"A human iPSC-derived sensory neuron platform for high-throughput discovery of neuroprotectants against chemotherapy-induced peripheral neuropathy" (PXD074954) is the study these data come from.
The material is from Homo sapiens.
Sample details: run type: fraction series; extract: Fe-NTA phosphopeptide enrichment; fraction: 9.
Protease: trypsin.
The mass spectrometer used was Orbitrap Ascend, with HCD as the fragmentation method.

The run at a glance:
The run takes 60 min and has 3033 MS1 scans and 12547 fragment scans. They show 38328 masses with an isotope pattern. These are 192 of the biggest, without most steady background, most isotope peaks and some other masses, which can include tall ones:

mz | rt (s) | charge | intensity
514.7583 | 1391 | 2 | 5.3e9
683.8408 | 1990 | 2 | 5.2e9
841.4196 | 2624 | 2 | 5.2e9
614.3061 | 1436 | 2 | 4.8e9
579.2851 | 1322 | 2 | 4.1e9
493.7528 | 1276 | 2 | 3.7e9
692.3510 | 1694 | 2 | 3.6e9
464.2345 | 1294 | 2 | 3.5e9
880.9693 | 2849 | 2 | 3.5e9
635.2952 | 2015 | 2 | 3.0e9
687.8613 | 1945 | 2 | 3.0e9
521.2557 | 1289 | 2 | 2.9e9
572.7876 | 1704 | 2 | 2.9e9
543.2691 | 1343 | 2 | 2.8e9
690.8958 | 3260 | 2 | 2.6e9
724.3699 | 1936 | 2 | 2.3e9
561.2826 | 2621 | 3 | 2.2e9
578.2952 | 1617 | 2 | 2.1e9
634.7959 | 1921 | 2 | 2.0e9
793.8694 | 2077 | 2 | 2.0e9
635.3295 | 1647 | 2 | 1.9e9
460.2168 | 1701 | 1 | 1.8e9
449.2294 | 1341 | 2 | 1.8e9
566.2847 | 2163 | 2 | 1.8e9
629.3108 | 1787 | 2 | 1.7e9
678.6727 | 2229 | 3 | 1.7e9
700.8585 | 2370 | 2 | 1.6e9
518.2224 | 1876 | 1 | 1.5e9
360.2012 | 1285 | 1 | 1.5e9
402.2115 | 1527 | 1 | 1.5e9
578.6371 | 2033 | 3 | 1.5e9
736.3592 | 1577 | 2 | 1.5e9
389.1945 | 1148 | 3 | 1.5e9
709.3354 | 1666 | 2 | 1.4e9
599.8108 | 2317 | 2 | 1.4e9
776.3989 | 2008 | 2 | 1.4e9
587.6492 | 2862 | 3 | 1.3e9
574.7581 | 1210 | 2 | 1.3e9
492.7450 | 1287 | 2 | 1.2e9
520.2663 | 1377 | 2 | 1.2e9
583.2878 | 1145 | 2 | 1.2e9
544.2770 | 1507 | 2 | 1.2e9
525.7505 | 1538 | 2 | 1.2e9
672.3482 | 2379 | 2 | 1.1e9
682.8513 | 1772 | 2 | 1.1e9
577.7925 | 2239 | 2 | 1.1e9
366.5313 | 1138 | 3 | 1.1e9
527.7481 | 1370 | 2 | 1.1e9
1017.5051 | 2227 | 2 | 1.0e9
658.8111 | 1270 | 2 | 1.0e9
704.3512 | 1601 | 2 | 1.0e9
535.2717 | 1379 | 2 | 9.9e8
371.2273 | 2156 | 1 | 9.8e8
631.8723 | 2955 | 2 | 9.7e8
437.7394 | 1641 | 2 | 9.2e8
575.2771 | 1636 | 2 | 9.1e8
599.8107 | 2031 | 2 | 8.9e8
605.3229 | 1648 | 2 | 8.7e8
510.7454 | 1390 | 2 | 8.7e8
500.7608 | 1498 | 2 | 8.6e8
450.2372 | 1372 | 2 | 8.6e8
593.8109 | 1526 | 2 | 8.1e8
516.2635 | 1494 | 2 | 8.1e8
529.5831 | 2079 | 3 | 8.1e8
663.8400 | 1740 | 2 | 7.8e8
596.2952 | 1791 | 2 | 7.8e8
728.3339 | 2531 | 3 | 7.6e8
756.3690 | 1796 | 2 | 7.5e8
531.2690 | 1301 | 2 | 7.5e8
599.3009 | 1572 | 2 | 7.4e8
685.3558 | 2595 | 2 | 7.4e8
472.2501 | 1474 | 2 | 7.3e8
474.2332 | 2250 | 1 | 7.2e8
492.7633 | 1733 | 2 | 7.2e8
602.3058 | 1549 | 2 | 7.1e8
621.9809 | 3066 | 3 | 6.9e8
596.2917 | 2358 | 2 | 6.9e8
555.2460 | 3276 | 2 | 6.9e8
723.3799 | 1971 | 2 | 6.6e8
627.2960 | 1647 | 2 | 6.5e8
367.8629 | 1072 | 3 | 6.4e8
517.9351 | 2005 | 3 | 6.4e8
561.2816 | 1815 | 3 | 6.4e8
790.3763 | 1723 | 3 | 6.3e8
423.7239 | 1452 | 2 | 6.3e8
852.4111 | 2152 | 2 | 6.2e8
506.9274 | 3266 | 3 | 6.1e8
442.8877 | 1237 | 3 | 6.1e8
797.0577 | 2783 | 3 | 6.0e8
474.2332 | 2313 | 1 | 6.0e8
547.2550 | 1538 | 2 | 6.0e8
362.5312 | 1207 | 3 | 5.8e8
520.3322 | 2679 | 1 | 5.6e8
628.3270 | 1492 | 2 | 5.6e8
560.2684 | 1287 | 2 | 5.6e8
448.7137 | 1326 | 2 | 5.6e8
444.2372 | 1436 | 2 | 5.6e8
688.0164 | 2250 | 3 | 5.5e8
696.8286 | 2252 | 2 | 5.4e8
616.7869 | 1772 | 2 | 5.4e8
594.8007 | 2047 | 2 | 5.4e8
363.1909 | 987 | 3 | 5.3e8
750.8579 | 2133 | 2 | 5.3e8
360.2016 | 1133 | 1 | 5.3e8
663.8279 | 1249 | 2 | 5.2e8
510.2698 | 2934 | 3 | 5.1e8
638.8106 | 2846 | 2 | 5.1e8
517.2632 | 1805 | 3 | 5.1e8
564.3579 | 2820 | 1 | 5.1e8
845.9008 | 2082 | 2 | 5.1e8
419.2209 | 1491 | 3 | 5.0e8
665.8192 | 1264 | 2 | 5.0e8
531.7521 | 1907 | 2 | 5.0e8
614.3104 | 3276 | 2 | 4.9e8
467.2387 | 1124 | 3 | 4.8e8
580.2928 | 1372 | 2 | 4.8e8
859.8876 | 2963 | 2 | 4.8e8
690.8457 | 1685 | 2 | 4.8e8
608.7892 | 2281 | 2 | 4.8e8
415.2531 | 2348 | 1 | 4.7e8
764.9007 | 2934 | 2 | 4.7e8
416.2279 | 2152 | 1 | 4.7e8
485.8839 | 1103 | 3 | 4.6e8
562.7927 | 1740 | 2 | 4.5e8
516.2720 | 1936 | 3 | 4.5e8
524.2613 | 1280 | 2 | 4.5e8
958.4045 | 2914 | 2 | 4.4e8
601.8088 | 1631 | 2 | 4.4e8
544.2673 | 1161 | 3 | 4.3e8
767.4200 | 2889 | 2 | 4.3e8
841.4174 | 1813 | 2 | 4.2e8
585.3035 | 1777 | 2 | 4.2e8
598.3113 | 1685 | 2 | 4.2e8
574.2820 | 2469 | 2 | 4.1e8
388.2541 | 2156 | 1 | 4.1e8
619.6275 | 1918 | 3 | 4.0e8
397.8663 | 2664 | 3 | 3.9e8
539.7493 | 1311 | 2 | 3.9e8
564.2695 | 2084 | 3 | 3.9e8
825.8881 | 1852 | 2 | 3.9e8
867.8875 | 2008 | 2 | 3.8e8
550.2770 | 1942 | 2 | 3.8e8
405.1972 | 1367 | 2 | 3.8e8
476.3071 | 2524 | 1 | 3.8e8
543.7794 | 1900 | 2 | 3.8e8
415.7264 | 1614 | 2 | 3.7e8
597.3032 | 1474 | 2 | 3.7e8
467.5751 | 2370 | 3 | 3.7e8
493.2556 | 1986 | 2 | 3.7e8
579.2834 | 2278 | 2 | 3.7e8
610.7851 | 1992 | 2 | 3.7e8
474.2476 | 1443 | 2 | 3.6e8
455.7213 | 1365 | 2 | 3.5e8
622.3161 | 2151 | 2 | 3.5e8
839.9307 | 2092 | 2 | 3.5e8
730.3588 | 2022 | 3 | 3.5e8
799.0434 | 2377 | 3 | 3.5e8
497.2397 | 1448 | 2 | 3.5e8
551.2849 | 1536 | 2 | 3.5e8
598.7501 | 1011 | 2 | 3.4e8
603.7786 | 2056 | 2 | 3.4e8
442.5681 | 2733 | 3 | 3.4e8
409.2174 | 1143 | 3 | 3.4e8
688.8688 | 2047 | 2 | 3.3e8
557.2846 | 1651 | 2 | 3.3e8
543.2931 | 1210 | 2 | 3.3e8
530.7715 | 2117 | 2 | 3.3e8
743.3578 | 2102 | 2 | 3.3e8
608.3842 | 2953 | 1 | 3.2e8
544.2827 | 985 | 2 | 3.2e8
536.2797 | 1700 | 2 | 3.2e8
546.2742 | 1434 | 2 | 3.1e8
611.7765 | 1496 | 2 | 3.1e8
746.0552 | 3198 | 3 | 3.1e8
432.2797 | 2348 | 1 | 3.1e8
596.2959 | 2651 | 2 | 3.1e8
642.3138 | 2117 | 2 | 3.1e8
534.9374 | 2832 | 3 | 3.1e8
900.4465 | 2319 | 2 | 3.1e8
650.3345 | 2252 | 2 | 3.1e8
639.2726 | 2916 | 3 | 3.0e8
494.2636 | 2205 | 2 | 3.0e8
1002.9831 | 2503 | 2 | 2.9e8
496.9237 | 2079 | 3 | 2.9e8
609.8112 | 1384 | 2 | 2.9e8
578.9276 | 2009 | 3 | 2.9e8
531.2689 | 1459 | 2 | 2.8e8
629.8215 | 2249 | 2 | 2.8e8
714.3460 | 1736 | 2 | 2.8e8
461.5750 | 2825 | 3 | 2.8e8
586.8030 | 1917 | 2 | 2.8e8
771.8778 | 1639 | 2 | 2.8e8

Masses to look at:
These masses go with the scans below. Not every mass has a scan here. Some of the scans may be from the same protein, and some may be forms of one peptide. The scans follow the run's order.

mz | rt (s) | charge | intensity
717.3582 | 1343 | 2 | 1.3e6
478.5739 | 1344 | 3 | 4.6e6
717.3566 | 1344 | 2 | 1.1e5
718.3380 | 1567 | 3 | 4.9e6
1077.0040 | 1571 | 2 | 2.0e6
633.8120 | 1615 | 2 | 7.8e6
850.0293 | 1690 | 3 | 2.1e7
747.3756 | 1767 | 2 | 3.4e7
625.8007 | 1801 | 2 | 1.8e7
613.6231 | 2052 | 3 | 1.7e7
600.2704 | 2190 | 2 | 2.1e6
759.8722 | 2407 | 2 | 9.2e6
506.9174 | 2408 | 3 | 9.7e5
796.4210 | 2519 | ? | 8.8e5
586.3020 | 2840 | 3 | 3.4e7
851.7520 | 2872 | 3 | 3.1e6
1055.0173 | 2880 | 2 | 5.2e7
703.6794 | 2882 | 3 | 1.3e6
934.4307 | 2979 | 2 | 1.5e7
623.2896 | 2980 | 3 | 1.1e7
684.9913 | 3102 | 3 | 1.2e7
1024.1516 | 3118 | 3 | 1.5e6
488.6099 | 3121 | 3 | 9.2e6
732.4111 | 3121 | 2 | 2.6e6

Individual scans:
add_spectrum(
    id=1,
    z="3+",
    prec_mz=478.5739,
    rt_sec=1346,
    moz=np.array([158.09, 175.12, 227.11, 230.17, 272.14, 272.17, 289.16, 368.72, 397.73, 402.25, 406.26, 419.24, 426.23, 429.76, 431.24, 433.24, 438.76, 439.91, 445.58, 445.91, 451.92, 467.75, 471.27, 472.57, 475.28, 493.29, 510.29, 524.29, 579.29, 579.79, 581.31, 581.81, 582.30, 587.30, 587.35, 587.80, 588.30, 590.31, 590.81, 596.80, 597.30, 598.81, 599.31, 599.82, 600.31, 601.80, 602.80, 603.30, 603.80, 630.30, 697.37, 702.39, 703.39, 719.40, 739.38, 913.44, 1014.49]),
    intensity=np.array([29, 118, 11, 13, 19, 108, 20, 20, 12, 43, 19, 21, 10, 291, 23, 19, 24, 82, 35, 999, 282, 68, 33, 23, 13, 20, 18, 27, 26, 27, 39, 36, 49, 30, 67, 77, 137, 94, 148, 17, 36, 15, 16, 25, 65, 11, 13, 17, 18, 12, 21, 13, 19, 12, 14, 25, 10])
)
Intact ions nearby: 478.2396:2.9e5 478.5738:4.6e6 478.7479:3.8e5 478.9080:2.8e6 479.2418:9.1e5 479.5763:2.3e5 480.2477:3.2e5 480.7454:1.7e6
Candidate: [+304.2071]-TSSRES[+79.9663]LNR
P(correct): 0.99
Protein: Golgin subfamily A member 4 (GOLGA4, Q13439)
Peak annotations:
175.12  y1
289.16  y2
402.25  y3
406.26  b1
493.29  b2
368.72  b4^2
433.24  b5^2
630.30  b8^2
158.09  y1-NH3
272.14  y2-NH3
471.27  y4-H3PO4
600.31  y5-H3PO4
475.28  b2-H2O
719.40  b4-NH3
467.75  b6-H3PO4^2
524.29  b7-H3PO4^2
581.31  b8-H3PO4^2
445.91  precursor-H3PO4^3
472.57  precursor-H2O^3

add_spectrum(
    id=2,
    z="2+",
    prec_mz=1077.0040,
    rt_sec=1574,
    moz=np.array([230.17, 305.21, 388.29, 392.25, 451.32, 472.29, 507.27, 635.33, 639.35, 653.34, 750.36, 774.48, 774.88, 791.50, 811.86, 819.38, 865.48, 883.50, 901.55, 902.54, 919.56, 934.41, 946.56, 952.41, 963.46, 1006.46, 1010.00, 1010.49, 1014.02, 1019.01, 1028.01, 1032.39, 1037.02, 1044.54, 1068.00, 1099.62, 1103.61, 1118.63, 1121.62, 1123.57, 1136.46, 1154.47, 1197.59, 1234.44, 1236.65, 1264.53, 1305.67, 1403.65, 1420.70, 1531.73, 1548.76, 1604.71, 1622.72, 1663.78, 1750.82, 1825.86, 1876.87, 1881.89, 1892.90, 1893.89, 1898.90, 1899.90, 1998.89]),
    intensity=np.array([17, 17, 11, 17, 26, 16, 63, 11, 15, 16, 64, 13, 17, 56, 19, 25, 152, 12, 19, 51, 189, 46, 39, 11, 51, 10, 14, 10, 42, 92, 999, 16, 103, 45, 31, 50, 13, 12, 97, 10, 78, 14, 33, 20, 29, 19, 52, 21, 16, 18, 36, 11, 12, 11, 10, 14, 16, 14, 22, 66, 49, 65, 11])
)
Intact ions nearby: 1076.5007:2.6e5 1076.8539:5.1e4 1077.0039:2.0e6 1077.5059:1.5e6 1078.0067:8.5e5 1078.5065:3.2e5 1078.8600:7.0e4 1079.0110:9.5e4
Candidate: [+304.2071]-SDQDS[+79.9663]DSDQPSRK[+304.2071]
P(correct): 0.99
Protein: RNA polymerase-associated protein CTR9 homolog (CTR9, Q6PD62)
Peak annotations:
451.32  y1
791.50  y4
919.56  y5
1121.62  y7
1236.65  y8
1403.65  y9
392.25  b1
507.27  b2
635.33  b3
750.36  b4
1032.39  b6
1234.44  b8
774.48  y4-NH3
901.55  y5-H2O
902.54  y5-NH3
1103.61  y7-H2O
1305.67  y9-H3PO4
653.34  y9-H3PO4^2
1420.70  y10-H3PO4
1548.76  y11-H3PO4
774.88  y11-H3PO4^2
1663.78  y12-H3PO4
819.38  b5-H3PO4
934.41  b6-H3PO4
1136.46  b8-H3PO4
1264.53  b9-H3PO4
1604.71  b12-H3PO4
1028.01  precursor-H3PO4^2
1068.00  precursor-H2O^2
305.21  whole tag

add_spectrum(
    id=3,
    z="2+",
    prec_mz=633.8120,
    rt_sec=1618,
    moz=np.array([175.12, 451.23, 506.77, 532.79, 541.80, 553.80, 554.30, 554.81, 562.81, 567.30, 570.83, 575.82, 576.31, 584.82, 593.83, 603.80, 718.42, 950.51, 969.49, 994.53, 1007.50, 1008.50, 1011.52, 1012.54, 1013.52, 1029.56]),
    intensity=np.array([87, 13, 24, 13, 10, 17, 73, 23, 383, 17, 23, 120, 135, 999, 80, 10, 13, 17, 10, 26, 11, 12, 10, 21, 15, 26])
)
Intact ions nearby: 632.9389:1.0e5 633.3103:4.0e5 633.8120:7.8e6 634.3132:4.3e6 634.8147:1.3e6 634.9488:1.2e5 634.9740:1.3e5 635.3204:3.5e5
Candidate: [+304.2071]-RS[+79.9663]TSFER
P(correct): 0.40
Could also be: [+304.2071]-RSTS[+79.9663]FER (0.35); [+304.2071]-RST[+79.9663]SFER (0.15)
Protein: Band 4.1-like protein 5 (EPB41L5, Q9HCM4)
Peak annotations, taking the likeliest candidate:
175.12  y1
451.23  y3
718.42  b4-H3PO4
994.53  b6-H3PO4
584.82  precursor-H3PO4^2

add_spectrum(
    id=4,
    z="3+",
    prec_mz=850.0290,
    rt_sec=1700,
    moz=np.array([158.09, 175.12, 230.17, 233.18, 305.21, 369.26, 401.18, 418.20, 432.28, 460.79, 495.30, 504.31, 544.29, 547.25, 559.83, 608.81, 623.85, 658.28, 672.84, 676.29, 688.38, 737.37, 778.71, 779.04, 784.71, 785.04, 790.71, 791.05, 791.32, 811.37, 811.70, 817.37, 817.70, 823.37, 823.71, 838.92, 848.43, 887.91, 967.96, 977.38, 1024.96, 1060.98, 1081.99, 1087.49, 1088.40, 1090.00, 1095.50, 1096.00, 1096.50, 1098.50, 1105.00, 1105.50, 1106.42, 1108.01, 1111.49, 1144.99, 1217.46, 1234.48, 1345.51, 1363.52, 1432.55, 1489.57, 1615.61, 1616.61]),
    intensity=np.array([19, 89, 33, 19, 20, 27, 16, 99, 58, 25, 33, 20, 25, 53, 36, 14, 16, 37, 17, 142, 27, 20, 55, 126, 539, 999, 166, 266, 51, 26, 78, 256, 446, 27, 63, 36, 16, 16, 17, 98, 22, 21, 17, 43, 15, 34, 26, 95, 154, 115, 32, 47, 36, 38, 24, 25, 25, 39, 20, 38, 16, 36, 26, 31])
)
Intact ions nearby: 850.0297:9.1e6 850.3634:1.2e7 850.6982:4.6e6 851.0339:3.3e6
Candidate: [+304.2071]-K[+304.2071]GS[+79.9663]GS[+79.9663]EQEGEDEEGGER
P(correct): 0.99
Protein: RNA polymerase-associated protein CTR9 homolog (CTR9, Q6PD62)
Peak annotations:
175.12  y1
418.20  y4
547.25  y5
676.29  y6
791.32  y7
977.38  y9
1106.42  y10
1234.48  y11
1363.52  y12
369.26  b1^2
158.09  y1-NH3
401.18  y4-NH3
658.28  y6-H2O
1217.46  y11-NH3
1345.51  y12-H2O
1432.55  y13-H3PO4
1489.57  y14-H3PO4
432.28  b3-H3PO4^2
460.79  b4-H3PO4^2
544.29  b5-H3PO4^2
608.81  b6-H3PO4^2
672.84  b7-H3PO4^2
737.37  b8-H3PO4^2
887.91  b11-H3PO4^2
817.37  precursor-H3PO4^3
305.21  whole tag
817.70  precursor-H3PO4^3 isotope

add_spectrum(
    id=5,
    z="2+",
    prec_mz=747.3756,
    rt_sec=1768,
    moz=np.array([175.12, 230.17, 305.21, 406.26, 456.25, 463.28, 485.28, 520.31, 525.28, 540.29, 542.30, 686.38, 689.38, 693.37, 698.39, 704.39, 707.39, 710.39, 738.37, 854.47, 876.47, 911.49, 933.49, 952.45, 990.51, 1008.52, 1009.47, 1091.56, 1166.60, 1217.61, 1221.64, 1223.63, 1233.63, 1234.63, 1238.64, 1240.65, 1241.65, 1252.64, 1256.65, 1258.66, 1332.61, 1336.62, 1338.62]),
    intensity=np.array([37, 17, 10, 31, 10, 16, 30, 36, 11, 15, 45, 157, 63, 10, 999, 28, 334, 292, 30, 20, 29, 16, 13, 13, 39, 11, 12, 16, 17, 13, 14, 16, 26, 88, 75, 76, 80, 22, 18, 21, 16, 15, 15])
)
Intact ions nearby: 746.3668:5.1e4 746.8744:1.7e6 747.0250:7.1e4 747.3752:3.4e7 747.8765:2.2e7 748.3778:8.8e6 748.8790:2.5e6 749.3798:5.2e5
Candidate: [+304.2071]-TGGPS[+79.9663]PAGPAAAR
P(correct): 0.99
Protein: Iroquois-class homeodomain protein IRX-5 (IRX5, P78411)
Peak annotations:
175.12  y1
485.28  y5
542.30  y6
710.39  y8
406.26  b1
463.28  b2
520.31  b3
952.45  b7
1009.47  b8
525.28  y6-NH3
693.37  y8-NH3
876.47  y10-H3PO4
933.49  y11-H3PO4
990.51  y12-H3PO4
686.38  b5-H3PO4
854.47  b7-H3PO4
911.49  b8-H3PO4
698.39  precursor-H3PO4^2
738.37  precursor-H2O^2
305.21  whole tag

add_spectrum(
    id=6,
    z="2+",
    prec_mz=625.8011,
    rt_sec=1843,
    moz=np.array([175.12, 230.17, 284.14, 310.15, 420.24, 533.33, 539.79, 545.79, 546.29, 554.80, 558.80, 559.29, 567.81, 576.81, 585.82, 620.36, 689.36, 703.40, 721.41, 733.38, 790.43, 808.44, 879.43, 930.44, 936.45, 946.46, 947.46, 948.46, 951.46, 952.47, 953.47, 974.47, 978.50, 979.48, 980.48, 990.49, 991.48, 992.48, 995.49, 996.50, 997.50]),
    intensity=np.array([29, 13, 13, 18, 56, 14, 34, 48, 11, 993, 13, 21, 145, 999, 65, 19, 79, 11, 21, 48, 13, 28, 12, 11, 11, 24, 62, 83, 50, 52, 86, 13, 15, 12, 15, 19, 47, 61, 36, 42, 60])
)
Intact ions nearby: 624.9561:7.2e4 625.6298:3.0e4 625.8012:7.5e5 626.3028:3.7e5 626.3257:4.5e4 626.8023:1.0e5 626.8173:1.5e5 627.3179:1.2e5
Candidate: [+304.2071]-DLSTSTS[+79.9663]R
P(correct): 0.70
Could also be: [+304.2071]-DLSTST[+79.9663]SR (0.25); [+304.2071]-DLSTS[+79.9663]TSR (0.05)
Protein: Zinc finger CCCH domain-containing protein 7A (ZC3H7A, Q8IWR0)
Peak annotations, taking the likeliest candidate:
175.12  y1
420.24  b1
533.33  b2
620.36  b3
721.41  b4
808.44  b5
733.38  y7-H3PO4
703.40  b4-H2O
790.43  b5-H2O
978.50  b7-H3PO4
576.81  precursor-H3PO4^2

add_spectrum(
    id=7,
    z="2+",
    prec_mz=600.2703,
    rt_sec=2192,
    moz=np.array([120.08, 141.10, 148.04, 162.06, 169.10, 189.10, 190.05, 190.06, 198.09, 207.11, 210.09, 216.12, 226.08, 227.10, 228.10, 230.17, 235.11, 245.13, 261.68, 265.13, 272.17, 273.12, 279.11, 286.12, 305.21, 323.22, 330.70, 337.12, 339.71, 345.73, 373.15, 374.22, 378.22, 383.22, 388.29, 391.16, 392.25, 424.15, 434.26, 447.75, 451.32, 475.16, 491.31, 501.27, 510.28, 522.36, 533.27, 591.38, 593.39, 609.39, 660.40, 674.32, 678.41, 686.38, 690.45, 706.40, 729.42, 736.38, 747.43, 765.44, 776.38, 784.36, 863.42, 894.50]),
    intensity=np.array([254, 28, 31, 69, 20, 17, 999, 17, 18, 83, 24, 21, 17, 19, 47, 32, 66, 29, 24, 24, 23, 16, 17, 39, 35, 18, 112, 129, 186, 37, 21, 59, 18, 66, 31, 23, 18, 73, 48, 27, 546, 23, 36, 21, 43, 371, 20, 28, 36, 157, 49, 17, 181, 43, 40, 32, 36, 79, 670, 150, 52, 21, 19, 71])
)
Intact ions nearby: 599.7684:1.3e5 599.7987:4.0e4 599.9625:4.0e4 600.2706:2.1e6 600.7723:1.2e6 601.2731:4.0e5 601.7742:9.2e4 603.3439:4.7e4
Candidate: [+42.0106]-M[+15.9949]FSS[+79.9663]SAK[+304.2071]
P(correct): 0.98
Protein: Small ribosomal subunit protein eS7 (RPS7, P62081)
Peak annotations:
451.32  y1
522.36  y2
609.39  y3
776.38  y4
863.42  y5
190.05  b1
337.12  b2
424.15  b3
591.38  y3-H2O
678.41  y4-H3PO4
339.71  y4-H3PO4^2
765.44  y5-H3PO4
383.22  y5-H3PO4^2
273.12  b2-CH4SO
162.06  a1
207.11  internal-FS-CO
235.11  internal-FS
120.08  immonium F
305.21  whole tag

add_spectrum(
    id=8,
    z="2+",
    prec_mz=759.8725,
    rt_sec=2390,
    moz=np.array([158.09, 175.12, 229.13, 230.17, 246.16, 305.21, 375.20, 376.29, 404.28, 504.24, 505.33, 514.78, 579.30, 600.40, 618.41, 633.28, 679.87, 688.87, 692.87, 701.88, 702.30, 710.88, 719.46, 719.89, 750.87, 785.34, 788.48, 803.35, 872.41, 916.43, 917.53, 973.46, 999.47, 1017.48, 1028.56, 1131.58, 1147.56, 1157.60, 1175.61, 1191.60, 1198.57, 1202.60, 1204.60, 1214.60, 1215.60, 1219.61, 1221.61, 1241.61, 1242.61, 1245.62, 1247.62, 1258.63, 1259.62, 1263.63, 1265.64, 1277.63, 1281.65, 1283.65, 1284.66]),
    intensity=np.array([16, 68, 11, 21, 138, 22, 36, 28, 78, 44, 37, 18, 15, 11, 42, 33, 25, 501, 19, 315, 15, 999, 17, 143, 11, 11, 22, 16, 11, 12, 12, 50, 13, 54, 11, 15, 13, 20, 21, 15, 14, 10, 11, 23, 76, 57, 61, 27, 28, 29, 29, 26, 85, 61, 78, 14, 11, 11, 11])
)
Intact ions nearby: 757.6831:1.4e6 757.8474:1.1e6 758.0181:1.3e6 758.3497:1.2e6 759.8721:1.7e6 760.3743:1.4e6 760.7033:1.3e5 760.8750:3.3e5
Candidate: [+304.2071]-VTLTS[+79.9663]EEEAR
P(correct): 0.99
Protein: L-lactate dehydrogenase A chain (LDHA, P00338)
Peak annotations:
175.12  y1
246.16  y2
375.20  y3
504.24  y4
633.28  y5
404.28  b1
505.33  b2
618.41  b3
719.46  b4
158.09  y1-NH3
229.13  y2-NH3
702.30  y6-H3PO4
803.35  y7-H3PO4
916.43  y8-H3PO4
1017.48  y9-H3PO4
600.40  b3-H2O
788.48  b5-H3PO4
917.53  b6-H3PO4
1175.61  b8-H3PO4
376.29  a1
710.88  precursor-H3PO4^2
750.87  precursor-H2O^2
305.21  whole tag

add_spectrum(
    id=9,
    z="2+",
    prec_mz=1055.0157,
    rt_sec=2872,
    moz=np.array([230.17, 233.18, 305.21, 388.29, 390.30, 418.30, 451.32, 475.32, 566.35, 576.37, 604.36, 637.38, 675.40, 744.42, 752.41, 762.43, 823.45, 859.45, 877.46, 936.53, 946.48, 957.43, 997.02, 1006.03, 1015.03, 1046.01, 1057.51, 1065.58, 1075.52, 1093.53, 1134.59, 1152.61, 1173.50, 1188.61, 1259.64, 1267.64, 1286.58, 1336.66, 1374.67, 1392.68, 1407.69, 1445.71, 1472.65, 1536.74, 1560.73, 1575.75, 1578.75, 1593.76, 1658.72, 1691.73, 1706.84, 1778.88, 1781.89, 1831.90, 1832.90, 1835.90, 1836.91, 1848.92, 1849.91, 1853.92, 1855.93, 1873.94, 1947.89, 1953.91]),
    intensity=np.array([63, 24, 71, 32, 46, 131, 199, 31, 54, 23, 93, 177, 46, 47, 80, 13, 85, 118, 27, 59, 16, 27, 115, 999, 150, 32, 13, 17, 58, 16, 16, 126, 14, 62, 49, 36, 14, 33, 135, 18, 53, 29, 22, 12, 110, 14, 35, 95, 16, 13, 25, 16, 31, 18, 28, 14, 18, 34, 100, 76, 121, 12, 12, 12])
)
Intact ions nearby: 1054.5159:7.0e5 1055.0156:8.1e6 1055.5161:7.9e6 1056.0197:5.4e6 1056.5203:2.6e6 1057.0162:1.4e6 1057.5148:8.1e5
Candidate: [+304.2071]-LGEAS[+79.9663]DSELADADK[+304.2071]
P(correct): 0.95
Could also be: [+304.2071]-LGEASDS[+79.9663]ELADADK[+304.2071] (0.05)
Protein: Centrosomal protein of 170 kDa (CEP170, Q5SW79)
Peak annotations, taking the likeliest candidate:
451.32  y1
566.35  y2
637.38  y3
752.41  y4
823.45  y5
936.53  y6
1065.58  y7
1152.61  y8
1267.64  y9
1691.73  y13
418.30  b1
475.32  b2
604.36  b3
675.40  b4
957.43  b6
1173.50  b8
1286.58  b9
1472.65  b11
1658.72  b13
1134.59  y8-H2O
1336.66  y10-H3PO4
1407.69  y11-H3PO4
1536.74  y12-H3PO4
1593.76  y13-H3PO4
744.42  b5-H3PO4
859.45  b6-H3PO4
946.48  b7-H3PO4
1075.52  b8-H3PO4
1188.61  b9-H3PO4
1259.64  b10-H3PO4
1374.67  b11-H3PO4
1445.71  b12-H3PO4
1560.73  b13-H3PO4
390.30  a1
576.37  a3
1006.03  precursor-H3PO4^2
1046.01  precursor-H2O^2
305.21  whole tag

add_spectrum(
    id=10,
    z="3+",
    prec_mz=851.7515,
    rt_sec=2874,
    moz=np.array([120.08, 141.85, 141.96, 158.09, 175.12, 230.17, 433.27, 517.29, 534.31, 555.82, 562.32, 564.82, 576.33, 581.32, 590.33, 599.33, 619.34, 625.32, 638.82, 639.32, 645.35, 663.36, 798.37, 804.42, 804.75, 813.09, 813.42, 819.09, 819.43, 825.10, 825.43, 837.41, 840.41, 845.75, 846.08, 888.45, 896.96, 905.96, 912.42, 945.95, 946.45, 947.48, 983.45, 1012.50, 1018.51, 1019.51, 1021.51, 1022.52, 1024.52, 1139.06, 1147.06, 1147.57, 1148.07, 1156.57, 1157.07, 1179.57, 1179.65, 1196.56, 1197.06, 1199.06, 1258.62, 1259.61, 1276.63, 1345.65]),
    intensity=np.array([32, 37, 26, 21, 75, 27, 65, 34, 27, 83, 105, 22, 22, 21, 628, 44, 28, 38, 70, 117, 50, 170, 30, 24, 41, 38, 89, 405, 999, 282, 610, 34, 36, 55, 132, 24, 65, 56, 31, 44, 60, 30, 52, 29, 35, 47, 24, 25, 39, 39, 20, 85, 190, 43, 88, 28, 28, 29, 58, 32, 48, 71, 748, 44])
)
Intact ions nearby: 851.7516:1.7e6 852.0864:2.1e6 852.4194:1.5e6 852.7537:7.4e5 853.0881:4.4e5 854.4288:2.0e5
Candidate: [+304.2071]-QETPPPRS[+79.9663]PPVANSGSTGFSR
P(correct): 0.98
Protein: Pleckstrin homology domain-containing family A member 4 (PLEKHA4, Q9H4M7)
Peak annotations:
175.12  y1
798.37  y8
912.42  y9
983.45  y10
1179.57  y12
1276.63  y13
638.82  y13^2
945.95  y18^2
433.27  b1
562.32  b2
663.36  b3
555.82  b7^2
639.32  b8^2
158.09  y1-NH3
1258.62  y13-H2O
1345.65  y14-H3PO4
896.96  y18-H3PO4^2
947.48  y19-H3PO4^2
645.35  b3-H2O
1179.65  b8-H3PO4
1259.61  b8-H2O
590.33  b8-H3PO4^2
534.31  a2
819.09  precursor-H3PO4^3
845.75  precursor-H2O^3
846.08  precursor-NH3^3
120.08  immonium F
819.43  precursor-H3PO4^3 isotope
946.45  y18^2 isotope

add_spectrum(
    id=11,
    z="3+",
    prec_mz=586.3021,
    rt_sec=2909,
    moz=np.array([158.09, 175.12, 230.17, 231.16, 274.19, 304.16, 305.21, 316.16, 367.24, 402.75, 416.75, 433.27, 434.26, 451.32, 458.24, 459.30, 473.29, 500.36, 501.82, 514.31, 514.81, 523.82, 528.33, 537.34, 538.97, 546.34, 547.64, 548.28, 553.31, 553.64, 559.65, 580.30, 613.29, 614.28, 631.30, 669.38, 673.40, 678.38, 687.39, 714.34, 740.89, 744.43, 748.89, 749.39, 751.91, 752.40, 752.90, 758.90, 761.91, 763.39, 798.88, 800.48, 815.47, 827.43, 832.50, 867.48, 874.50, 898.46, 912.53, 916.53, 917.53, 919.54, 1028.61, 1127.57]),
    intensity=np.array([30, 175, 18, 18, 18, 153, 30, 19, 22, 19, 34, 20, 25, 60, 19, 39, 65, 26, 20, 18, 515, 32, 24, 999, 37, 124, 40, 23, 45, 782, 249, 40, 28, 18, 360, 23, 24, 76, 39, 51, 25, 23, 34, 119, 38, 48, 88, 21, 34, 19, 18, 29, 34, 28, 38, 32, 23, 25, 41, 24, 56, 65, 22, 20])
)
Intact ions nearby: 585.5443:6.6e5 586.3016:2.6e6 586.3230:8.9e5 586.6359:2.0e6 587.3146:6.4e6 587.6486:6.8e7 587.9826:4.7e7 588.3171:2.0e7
Candidate: [+304.2071]-RATGAALT[+79.9663]PTEER
P(correct): 0.99
Protein: Unconventional myosin-IXb (MYO9B, Q13459)
Peak annotations:
175.12  y1
304.16  y2
631.30  y5
316.16  y5^2
231.16  b1^2
832.50  b6
416.75  b6^2
473.29  b7^2
158.09  y1-NH3
613.29  y5-H2O
614.28  y5-NH3
714.34  y6-H3PO4
827.43  y7-H3PO4
898.46  y8-H3PO4
1127.57  y11-H3PO4
673.40  b4-NH3
744.43  b5-NH3
815.47  b6-NH3
1028.61  b8-H3PO4
514.81  b8-H3PO4^2
678.38  b11-H3PO4^2
553.64  precursor-H3PO4^3
580.30  precursor-H2O^3
305.21  whole tag

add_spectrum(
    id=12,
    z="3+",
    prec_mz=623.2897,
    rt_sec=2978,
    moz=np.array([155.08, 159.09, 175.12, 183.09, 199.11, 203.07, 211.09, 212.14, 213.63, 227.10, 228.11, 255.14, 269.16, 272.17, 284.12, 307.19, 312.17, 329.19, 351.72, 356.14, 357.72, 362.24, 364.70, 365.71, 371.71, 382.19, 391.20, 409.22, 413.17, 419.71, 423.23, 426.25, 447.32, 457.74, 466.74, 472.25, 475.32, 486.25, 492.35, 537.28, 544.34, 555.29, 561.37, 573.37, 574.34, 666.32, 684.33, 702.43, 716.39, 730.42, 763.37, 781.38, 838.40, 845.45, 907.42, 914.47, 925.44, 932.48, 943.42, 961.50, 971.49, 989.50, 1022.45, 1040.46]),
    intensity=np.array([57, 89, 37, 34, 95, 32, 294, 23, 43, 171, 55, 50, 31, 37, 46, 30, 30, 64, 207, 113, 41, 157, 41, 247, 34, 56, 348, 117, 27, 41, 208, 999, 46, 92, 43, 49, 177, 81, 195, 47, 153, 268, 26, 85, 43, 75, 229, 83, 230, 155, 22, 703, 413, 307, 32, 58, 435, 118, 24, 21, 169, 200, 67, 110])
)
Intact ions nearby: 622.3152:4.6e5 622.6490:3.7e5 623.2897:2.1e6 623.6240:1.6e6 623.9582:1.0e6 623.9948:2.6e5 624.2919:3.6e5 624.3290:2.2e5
Candidate: [+304.2071]-GLS[+79.9663]WDSGPEEPGPR
P(correct): 0.99
Protein: Inositol 1,4,5-triphosphate receptor associated 1 (IRAG1, Q9Y6F6)
Peak annotations:
175.12  y1
272.17  y2
329.19  y3
426.25  y4
213.63  y4^2
555.29  y5
684.33  y6
781.38  y7
391.20  y7^2
838.40  y8
419.71  y8^2
925.44  y9
1040.46  y10
362.24  b1
475.32  b2
943.42  b5
255.14  y2-NH3
312.17  y3-NH3
409.22  y4-NH3
537.28  y5-H2O
666.32  y6-H2O
763.37  y7-H2O
382.19  y7-H2O^2
907.42  y9-H2O
1022.45  y10-H2O
544.34  b3-H3PO4
730.42  b4-H3PO4
845.45  b5-H3PO4
932.48  b6-H3PO4
989.50  b7-H3PO4
447.32  a2
155.08  internal-GP
199.11  internal-PE-CO
203.07  internal-DS
227.10  internal-PE
284.12  internal-GPE
356.14  internal-PEE
413.17  internal-GPEE
159.09  immonium W

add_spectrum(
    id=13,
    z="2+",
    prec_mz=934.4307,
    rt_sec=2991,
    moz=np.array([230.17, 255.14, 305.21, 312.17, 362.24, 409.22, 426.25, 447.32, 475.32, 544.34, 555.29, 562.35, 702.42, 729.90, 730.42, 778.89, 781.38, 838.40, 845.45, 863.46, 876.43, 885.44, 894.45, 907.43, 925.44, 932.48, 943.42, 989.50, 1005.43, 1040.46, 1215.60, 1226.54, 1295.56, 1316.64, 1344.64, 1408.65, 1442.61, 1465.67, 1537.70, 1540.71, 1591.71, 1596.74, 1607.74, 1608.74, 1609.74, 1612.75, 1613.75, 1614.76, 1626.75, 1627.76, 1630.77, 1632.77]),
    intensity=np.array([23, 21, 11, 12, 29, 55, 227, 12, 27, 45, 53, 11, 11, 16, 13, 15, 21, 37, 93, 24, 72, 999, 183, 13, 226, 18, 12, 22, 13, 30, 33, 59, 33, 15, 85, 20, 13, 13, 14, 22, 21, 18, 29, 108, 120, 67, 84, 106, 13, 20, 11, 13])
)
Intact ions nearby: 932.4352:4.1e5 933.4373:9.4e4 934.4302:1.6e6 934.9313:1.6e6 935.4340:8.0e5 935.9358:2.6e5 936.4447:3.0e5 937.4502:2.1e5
Same neutral mass as scan 12, at another charge and at about the same time. Shared peaks include scan 12's b2, b5, y4, y5, y7, y8, y9 and y10.
Candidate: [+304.2071]-GLS[+79.9663]WDSGPEEPGPR
P(correct): 0.99
Protein: Inositol 1,4,5-triphosphate receptor associated 1 (IRAG1, Q9Y6F6)
Peak annotations:
426.25  y4
555.29  y5
781.38  y7
838.40  y8
925.44  y9
1040.46  y10
1226.54  y11
362.24  b1
475.32  b2
943.42  b5
1442.61  b10
255.14  y2-NH3
312.17  y3-NH3
409.22  y4-NH3
907.43  y9-H2O
1408.65  y13-H3PO4
544.34  b3-H3PO4
730.42  b4-H3PO4
845.45  b5-H3PO4
932.48  b6-H3PO4
989.50  b7-H3PO4
1215.60  b9-H3PO4
1295.56  b9-H2O
1344.64  b10-H3PO4
447.32  a2
885.44  precursor-H3PO4^2
305.21  whole tag

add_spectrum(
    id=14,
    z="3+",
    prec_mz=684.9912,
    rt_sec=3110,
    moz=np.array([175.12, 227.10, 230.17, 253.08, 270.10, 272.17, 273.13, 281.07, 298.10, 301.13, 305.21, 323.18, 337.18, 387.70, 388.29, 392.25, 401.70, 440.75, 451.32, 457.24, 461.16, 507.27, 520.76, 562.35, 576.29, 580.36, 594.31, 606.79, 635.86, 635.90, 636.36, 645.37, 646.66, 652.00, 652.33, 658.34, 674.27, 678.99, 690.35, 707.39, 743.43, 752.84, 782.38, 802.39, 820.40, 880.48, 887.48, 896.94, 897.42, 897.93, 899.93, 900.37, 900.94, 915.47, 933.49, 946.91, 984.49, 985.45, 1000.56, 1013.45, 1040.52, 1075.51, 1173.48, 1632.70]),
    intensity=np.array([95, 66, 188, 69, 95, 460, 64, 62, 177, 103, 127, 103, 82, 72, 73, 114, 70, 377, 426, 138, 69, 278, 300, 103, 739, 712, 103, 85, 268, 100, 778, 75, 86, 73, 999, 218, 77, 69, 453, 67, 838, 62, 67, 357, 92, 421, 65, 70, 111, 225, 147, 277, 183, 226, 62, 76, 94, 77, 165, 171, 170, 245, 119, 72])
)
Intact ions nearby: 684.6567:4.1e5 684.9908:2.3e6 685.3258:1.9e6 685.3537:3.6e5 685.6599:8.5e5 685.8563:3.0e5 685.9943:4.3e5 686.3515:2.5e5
Candidate: [+304.2071]-SDS[+79.9663]PEIC[+57.0215]HYEK[+304.2071]
P(correct): 0.99
Protein: Repulsive guidance molecule A (RGMA, Q96B86)
Peak annotations:
451.32  y1
580.36  y2
743.43  y3
880.48  y4
440.75  y4^2
1040.52  y5
520.76  y5^2
690.35  y8^2
392.25  b1
507.27  b2
674.27  b3
900.37  b5
1013.45  b6
1173.48  b7
562.35  y2-H2O
782.38  y10-H3PO4^2
576.29  b3-H3PO4
802.39  b5-H3PO4
915.47  b6-H3PO4
1075.51  b7-H3PO4
606.79  b8-H3PO4^2
752.84  b10-H3PO4^2
985.45  a6
652.33  precursor-H3PO4^3
678.99  precursor-H2O^3
227.10  internal-PE
270.10  internal-C[+57.0215]H-CO
273.13  internal-HY-CO
298.10  internal-C[+57.0215]H
301.13  internal-HY
461.16  internal-C[+57.0215]HY
305.21  whole tag

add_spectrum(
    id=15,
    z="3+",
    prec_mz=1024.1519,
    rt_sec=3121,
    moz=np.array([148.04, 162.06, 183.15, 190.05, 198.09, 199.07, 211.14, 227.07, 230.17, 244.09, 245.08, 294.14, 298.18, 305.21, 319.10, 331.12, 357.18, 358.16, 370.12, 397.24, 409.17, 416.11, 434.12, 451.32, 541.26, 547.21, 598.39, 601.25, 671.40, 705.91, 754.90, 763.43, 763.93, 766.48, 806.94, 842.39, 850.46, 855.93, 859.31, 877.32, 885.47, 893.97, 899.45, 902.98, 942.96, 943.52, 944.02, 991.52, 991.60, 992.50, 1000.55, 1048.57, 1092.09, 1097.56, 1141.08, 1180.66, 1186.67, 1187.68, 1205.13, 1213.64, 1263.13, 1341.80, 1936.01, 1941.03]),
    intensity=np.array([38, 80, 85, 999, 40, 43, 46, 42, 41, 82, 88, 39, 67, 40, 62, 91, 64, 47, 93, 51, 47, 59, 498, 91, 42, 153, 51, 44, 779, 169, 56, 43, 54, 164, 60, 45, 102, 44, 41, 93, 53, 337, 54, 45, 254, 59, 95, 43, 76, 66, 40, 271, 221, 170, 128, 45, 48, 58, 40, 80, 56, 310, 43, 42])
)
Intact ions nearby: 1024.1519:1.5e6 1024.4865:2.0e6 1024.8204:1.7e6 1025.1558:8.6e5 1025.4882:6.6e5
Candidate: [+42.0106]-M[+15.9949]EDLDQSPLVSSSDS[+79.9663]PPRPQPAFK[+304.2071]
P(correct): 0.99
Protein: Reticulon-4 (RTN4, Q9NQC3)
Peak annotations:
451.32  y1
598.39  y2
766.48  y4
1341.80  y9
671.40  y9^2
754.90  y10^2
855.93  y12^2
899.45  y13^2
942.96  y14^2
992.50  y15^2
1097.56  y17^2
1141.08  y18^2
190.05  b1
319.10  b2
434.12  b3
547.21  b4
877.32  b7
705.91  y10-H3PO4^2
763.43  y11-H3PO4^2
806.94  y12-H3PO4^2
850.46  y13-H3PO4^2
893.97  y14-H3PO4^2
1048.57  y17-H3PO4^2
1092.09  y18-H3PO4^2
1213.64  y20-H3PO4^2
370.12  b3-CH4SO
416.11  b3-H2O
859.31  b7-H2O
162.06  a1
183.15  internal-PL-CO
211.14  internal-PL
227.07  internal-ED-H2O
244.09  internal-DQ
245.08  internal-ED
298.18  internal-SPL
331.12  internal-DQS
357.18  internal-LDQ
358.16  internal-EDL
397.24  internal-SPLV
305.21  whole tag
763.93  y11-H3PO4^2 isotope

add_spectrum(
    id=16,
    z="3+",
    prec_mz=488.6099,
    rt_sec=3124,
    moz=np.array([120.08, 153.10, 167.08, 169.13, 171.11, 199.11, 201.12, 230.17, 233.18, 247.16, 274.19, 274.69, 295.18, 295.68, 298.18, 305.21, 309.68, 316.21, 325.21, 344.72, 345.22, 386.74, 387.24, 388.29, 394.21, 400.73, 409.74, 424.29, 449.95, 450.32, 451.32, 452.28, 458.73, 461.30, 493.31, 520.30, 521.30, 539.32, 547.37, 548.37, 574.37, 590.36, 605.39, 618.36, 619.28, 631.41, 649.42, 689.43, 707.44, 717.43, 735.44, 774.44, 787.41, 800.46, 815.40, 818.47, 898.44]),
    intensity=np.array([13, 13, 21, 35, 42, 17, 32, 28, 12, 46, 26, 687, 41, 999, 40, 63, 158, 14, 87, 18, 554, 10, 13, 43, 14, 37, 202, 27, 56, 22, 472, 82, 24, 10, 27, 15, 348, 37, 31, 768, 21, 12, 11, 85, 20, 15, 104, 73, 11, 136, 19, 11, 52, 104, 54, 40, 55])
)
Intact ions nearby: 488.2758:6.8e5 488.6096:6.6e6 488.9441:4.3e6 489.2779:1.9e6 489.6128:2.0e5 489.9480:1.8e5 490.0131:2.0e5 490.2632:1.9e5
Candidate: [+304.2071]-FS[+79.9663]PVTPK[+304.2071]
P(correct): 0.99
Protein: Zyxin (ZYX, Q15942)
Peak annotations:
451.32  y1
548.37  y2
274.69  y2^2
649.42  y3
325.21  y3^2
452.28  b1
619.28  b2
815.40  b4
631.41  y3-H2O
316.21  y3-H2O^2
521.30  b2-H3PO4
618.36  b3-H3PO4
717.43  b4-H3PO4
818.47  b5-H3PO4
898.44  b5-H2O
424.29  a1
787.41  a4
171.11  internal-TP-CO
199.11  internal-TP
201.12  internal-VT
298.18  internal-PVT
120.08  immonium F
305.21  whole tag

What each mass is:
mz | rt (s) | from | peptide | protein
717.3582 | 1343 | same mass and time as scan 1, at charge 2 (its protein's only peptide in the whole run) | [+304.2071]-TSSRES[+79.9663]LNR | GOLGA4 (rests on one peptide)
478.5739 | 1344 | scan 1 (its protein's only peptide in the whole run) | [+304.2071]-TSSRES[+79.9663]LNR | GOLGA4 (rests on one peptide)
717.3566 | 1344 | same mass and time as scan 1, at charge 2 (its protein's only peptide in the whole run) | [+304.2071]-TSSRES[+79.9663]LNR | GOLGA4 (rests on one peptide)
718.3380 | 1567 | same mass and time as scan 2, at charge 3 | [+304.2071]-SDQDS[+79.9663]DSDQPSRK[+304.2071] | CTR9
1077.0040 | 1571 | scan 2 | [+304.2071]-SDQDS[+79.9663]DSDQPSRK[+304.2071] | CTR9
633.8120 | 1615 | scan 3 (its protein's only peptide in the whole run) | [+304.2071]-RS[+79.9663]TSFER (site uncertain) | EPB41L5 (rests on one peptide)
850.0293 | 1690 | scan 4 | [+304.2071]-K[+304.2071]GS[+79.9663]GS[+79.9663]EQEGEDEEGGER | CTR9
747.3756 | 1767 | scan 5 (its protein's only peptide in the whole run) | [+304.2071]-TGGPS[+79.9663]PAGPAAAR | IRX5 (rests on one peptide)
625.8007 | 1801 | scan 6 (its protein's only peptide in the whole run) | [+304.2071]-DLSTSTS[+79.9663]R (site uncertain) | ZC3H7A (rests on one peptide)
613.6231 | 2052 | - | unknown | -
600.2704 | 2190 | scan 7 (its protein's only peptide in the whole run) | [+42.0106]-M[+15.9949]FSS[+79.9663]SAK[+304.2071] | RPS7 (rests on one peptide)
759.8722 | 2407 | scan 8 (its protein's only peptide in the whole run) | [+304.2071]-VTLTS[+79.9663]EEEAR | LDHA (rests on one peptide)
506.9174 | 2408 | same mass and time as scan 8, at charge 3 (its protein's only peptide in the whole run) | [+304.2071]-VTLTS[+79.9663]EEEAR | LDHA (rests on one peptide)
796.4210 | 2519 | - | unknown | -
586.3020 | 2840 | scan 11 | [+304.2071]-RATGAALT[+79.9663]PTEER | MYO9B
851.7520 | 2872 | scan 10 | [+304.2071]-QETPPPRS[+79.9663]PPVANSGSTGFSR | PLEKHA4
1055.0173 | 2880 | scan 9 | [+304.2071]-LGEAS[+79.9663]DSELADADK[+304.2071] (site uncertain) | CEP170
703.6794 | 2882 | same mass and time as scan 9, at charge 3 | [+304.2071]-LGEAS[+79.9663]DSELADADK[+304.2071] (site uncertain) | CEP170
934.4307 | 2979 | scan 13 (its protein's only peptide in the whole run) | [+304.2071]-GLS[+79.9663]WDSGPEEPGPR | IRAG1 (rests on one peptide)
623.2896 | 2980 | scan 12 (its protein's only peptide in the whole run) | [+304.2071]-GLS[+79.9663]WDSGPEEPGPR | IRAG1 (rests on one peptide)
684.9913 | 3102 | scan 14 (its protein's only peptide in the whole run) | [+304.2071]-SDS[+79.9663]PEIC[+57.0215]HYEK[+304.2071] | RGMA (rests on one peptide)
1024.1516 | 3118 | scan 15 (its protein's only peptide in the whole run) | [+42.0106]-M[+15.9949]EDLDQSPLVSSSDS[+79.9663]PPRPQPAFK[+304.2071] | RTN4 (rests on one peptide)
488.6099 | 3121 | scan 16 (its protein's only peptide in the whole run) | [+304.2071]-FS[+79.9663]PVTPK[+304.2071] | ZYX (rests on one peptide)
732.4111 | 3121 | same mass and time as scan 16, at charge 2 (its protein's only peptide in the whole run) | [+304.2071]-FS[+79.9663]PVTPK[+304.2071] | ZYX (rests on one peptide)

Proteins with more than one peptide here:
- Scans 2 and 4: 2 peptides of RNA polymerase-associated protein CTR9 homolog (CTR9, Q6PD62). These scans cover residues 939-955 and 1081-1093 of its 1173 residues.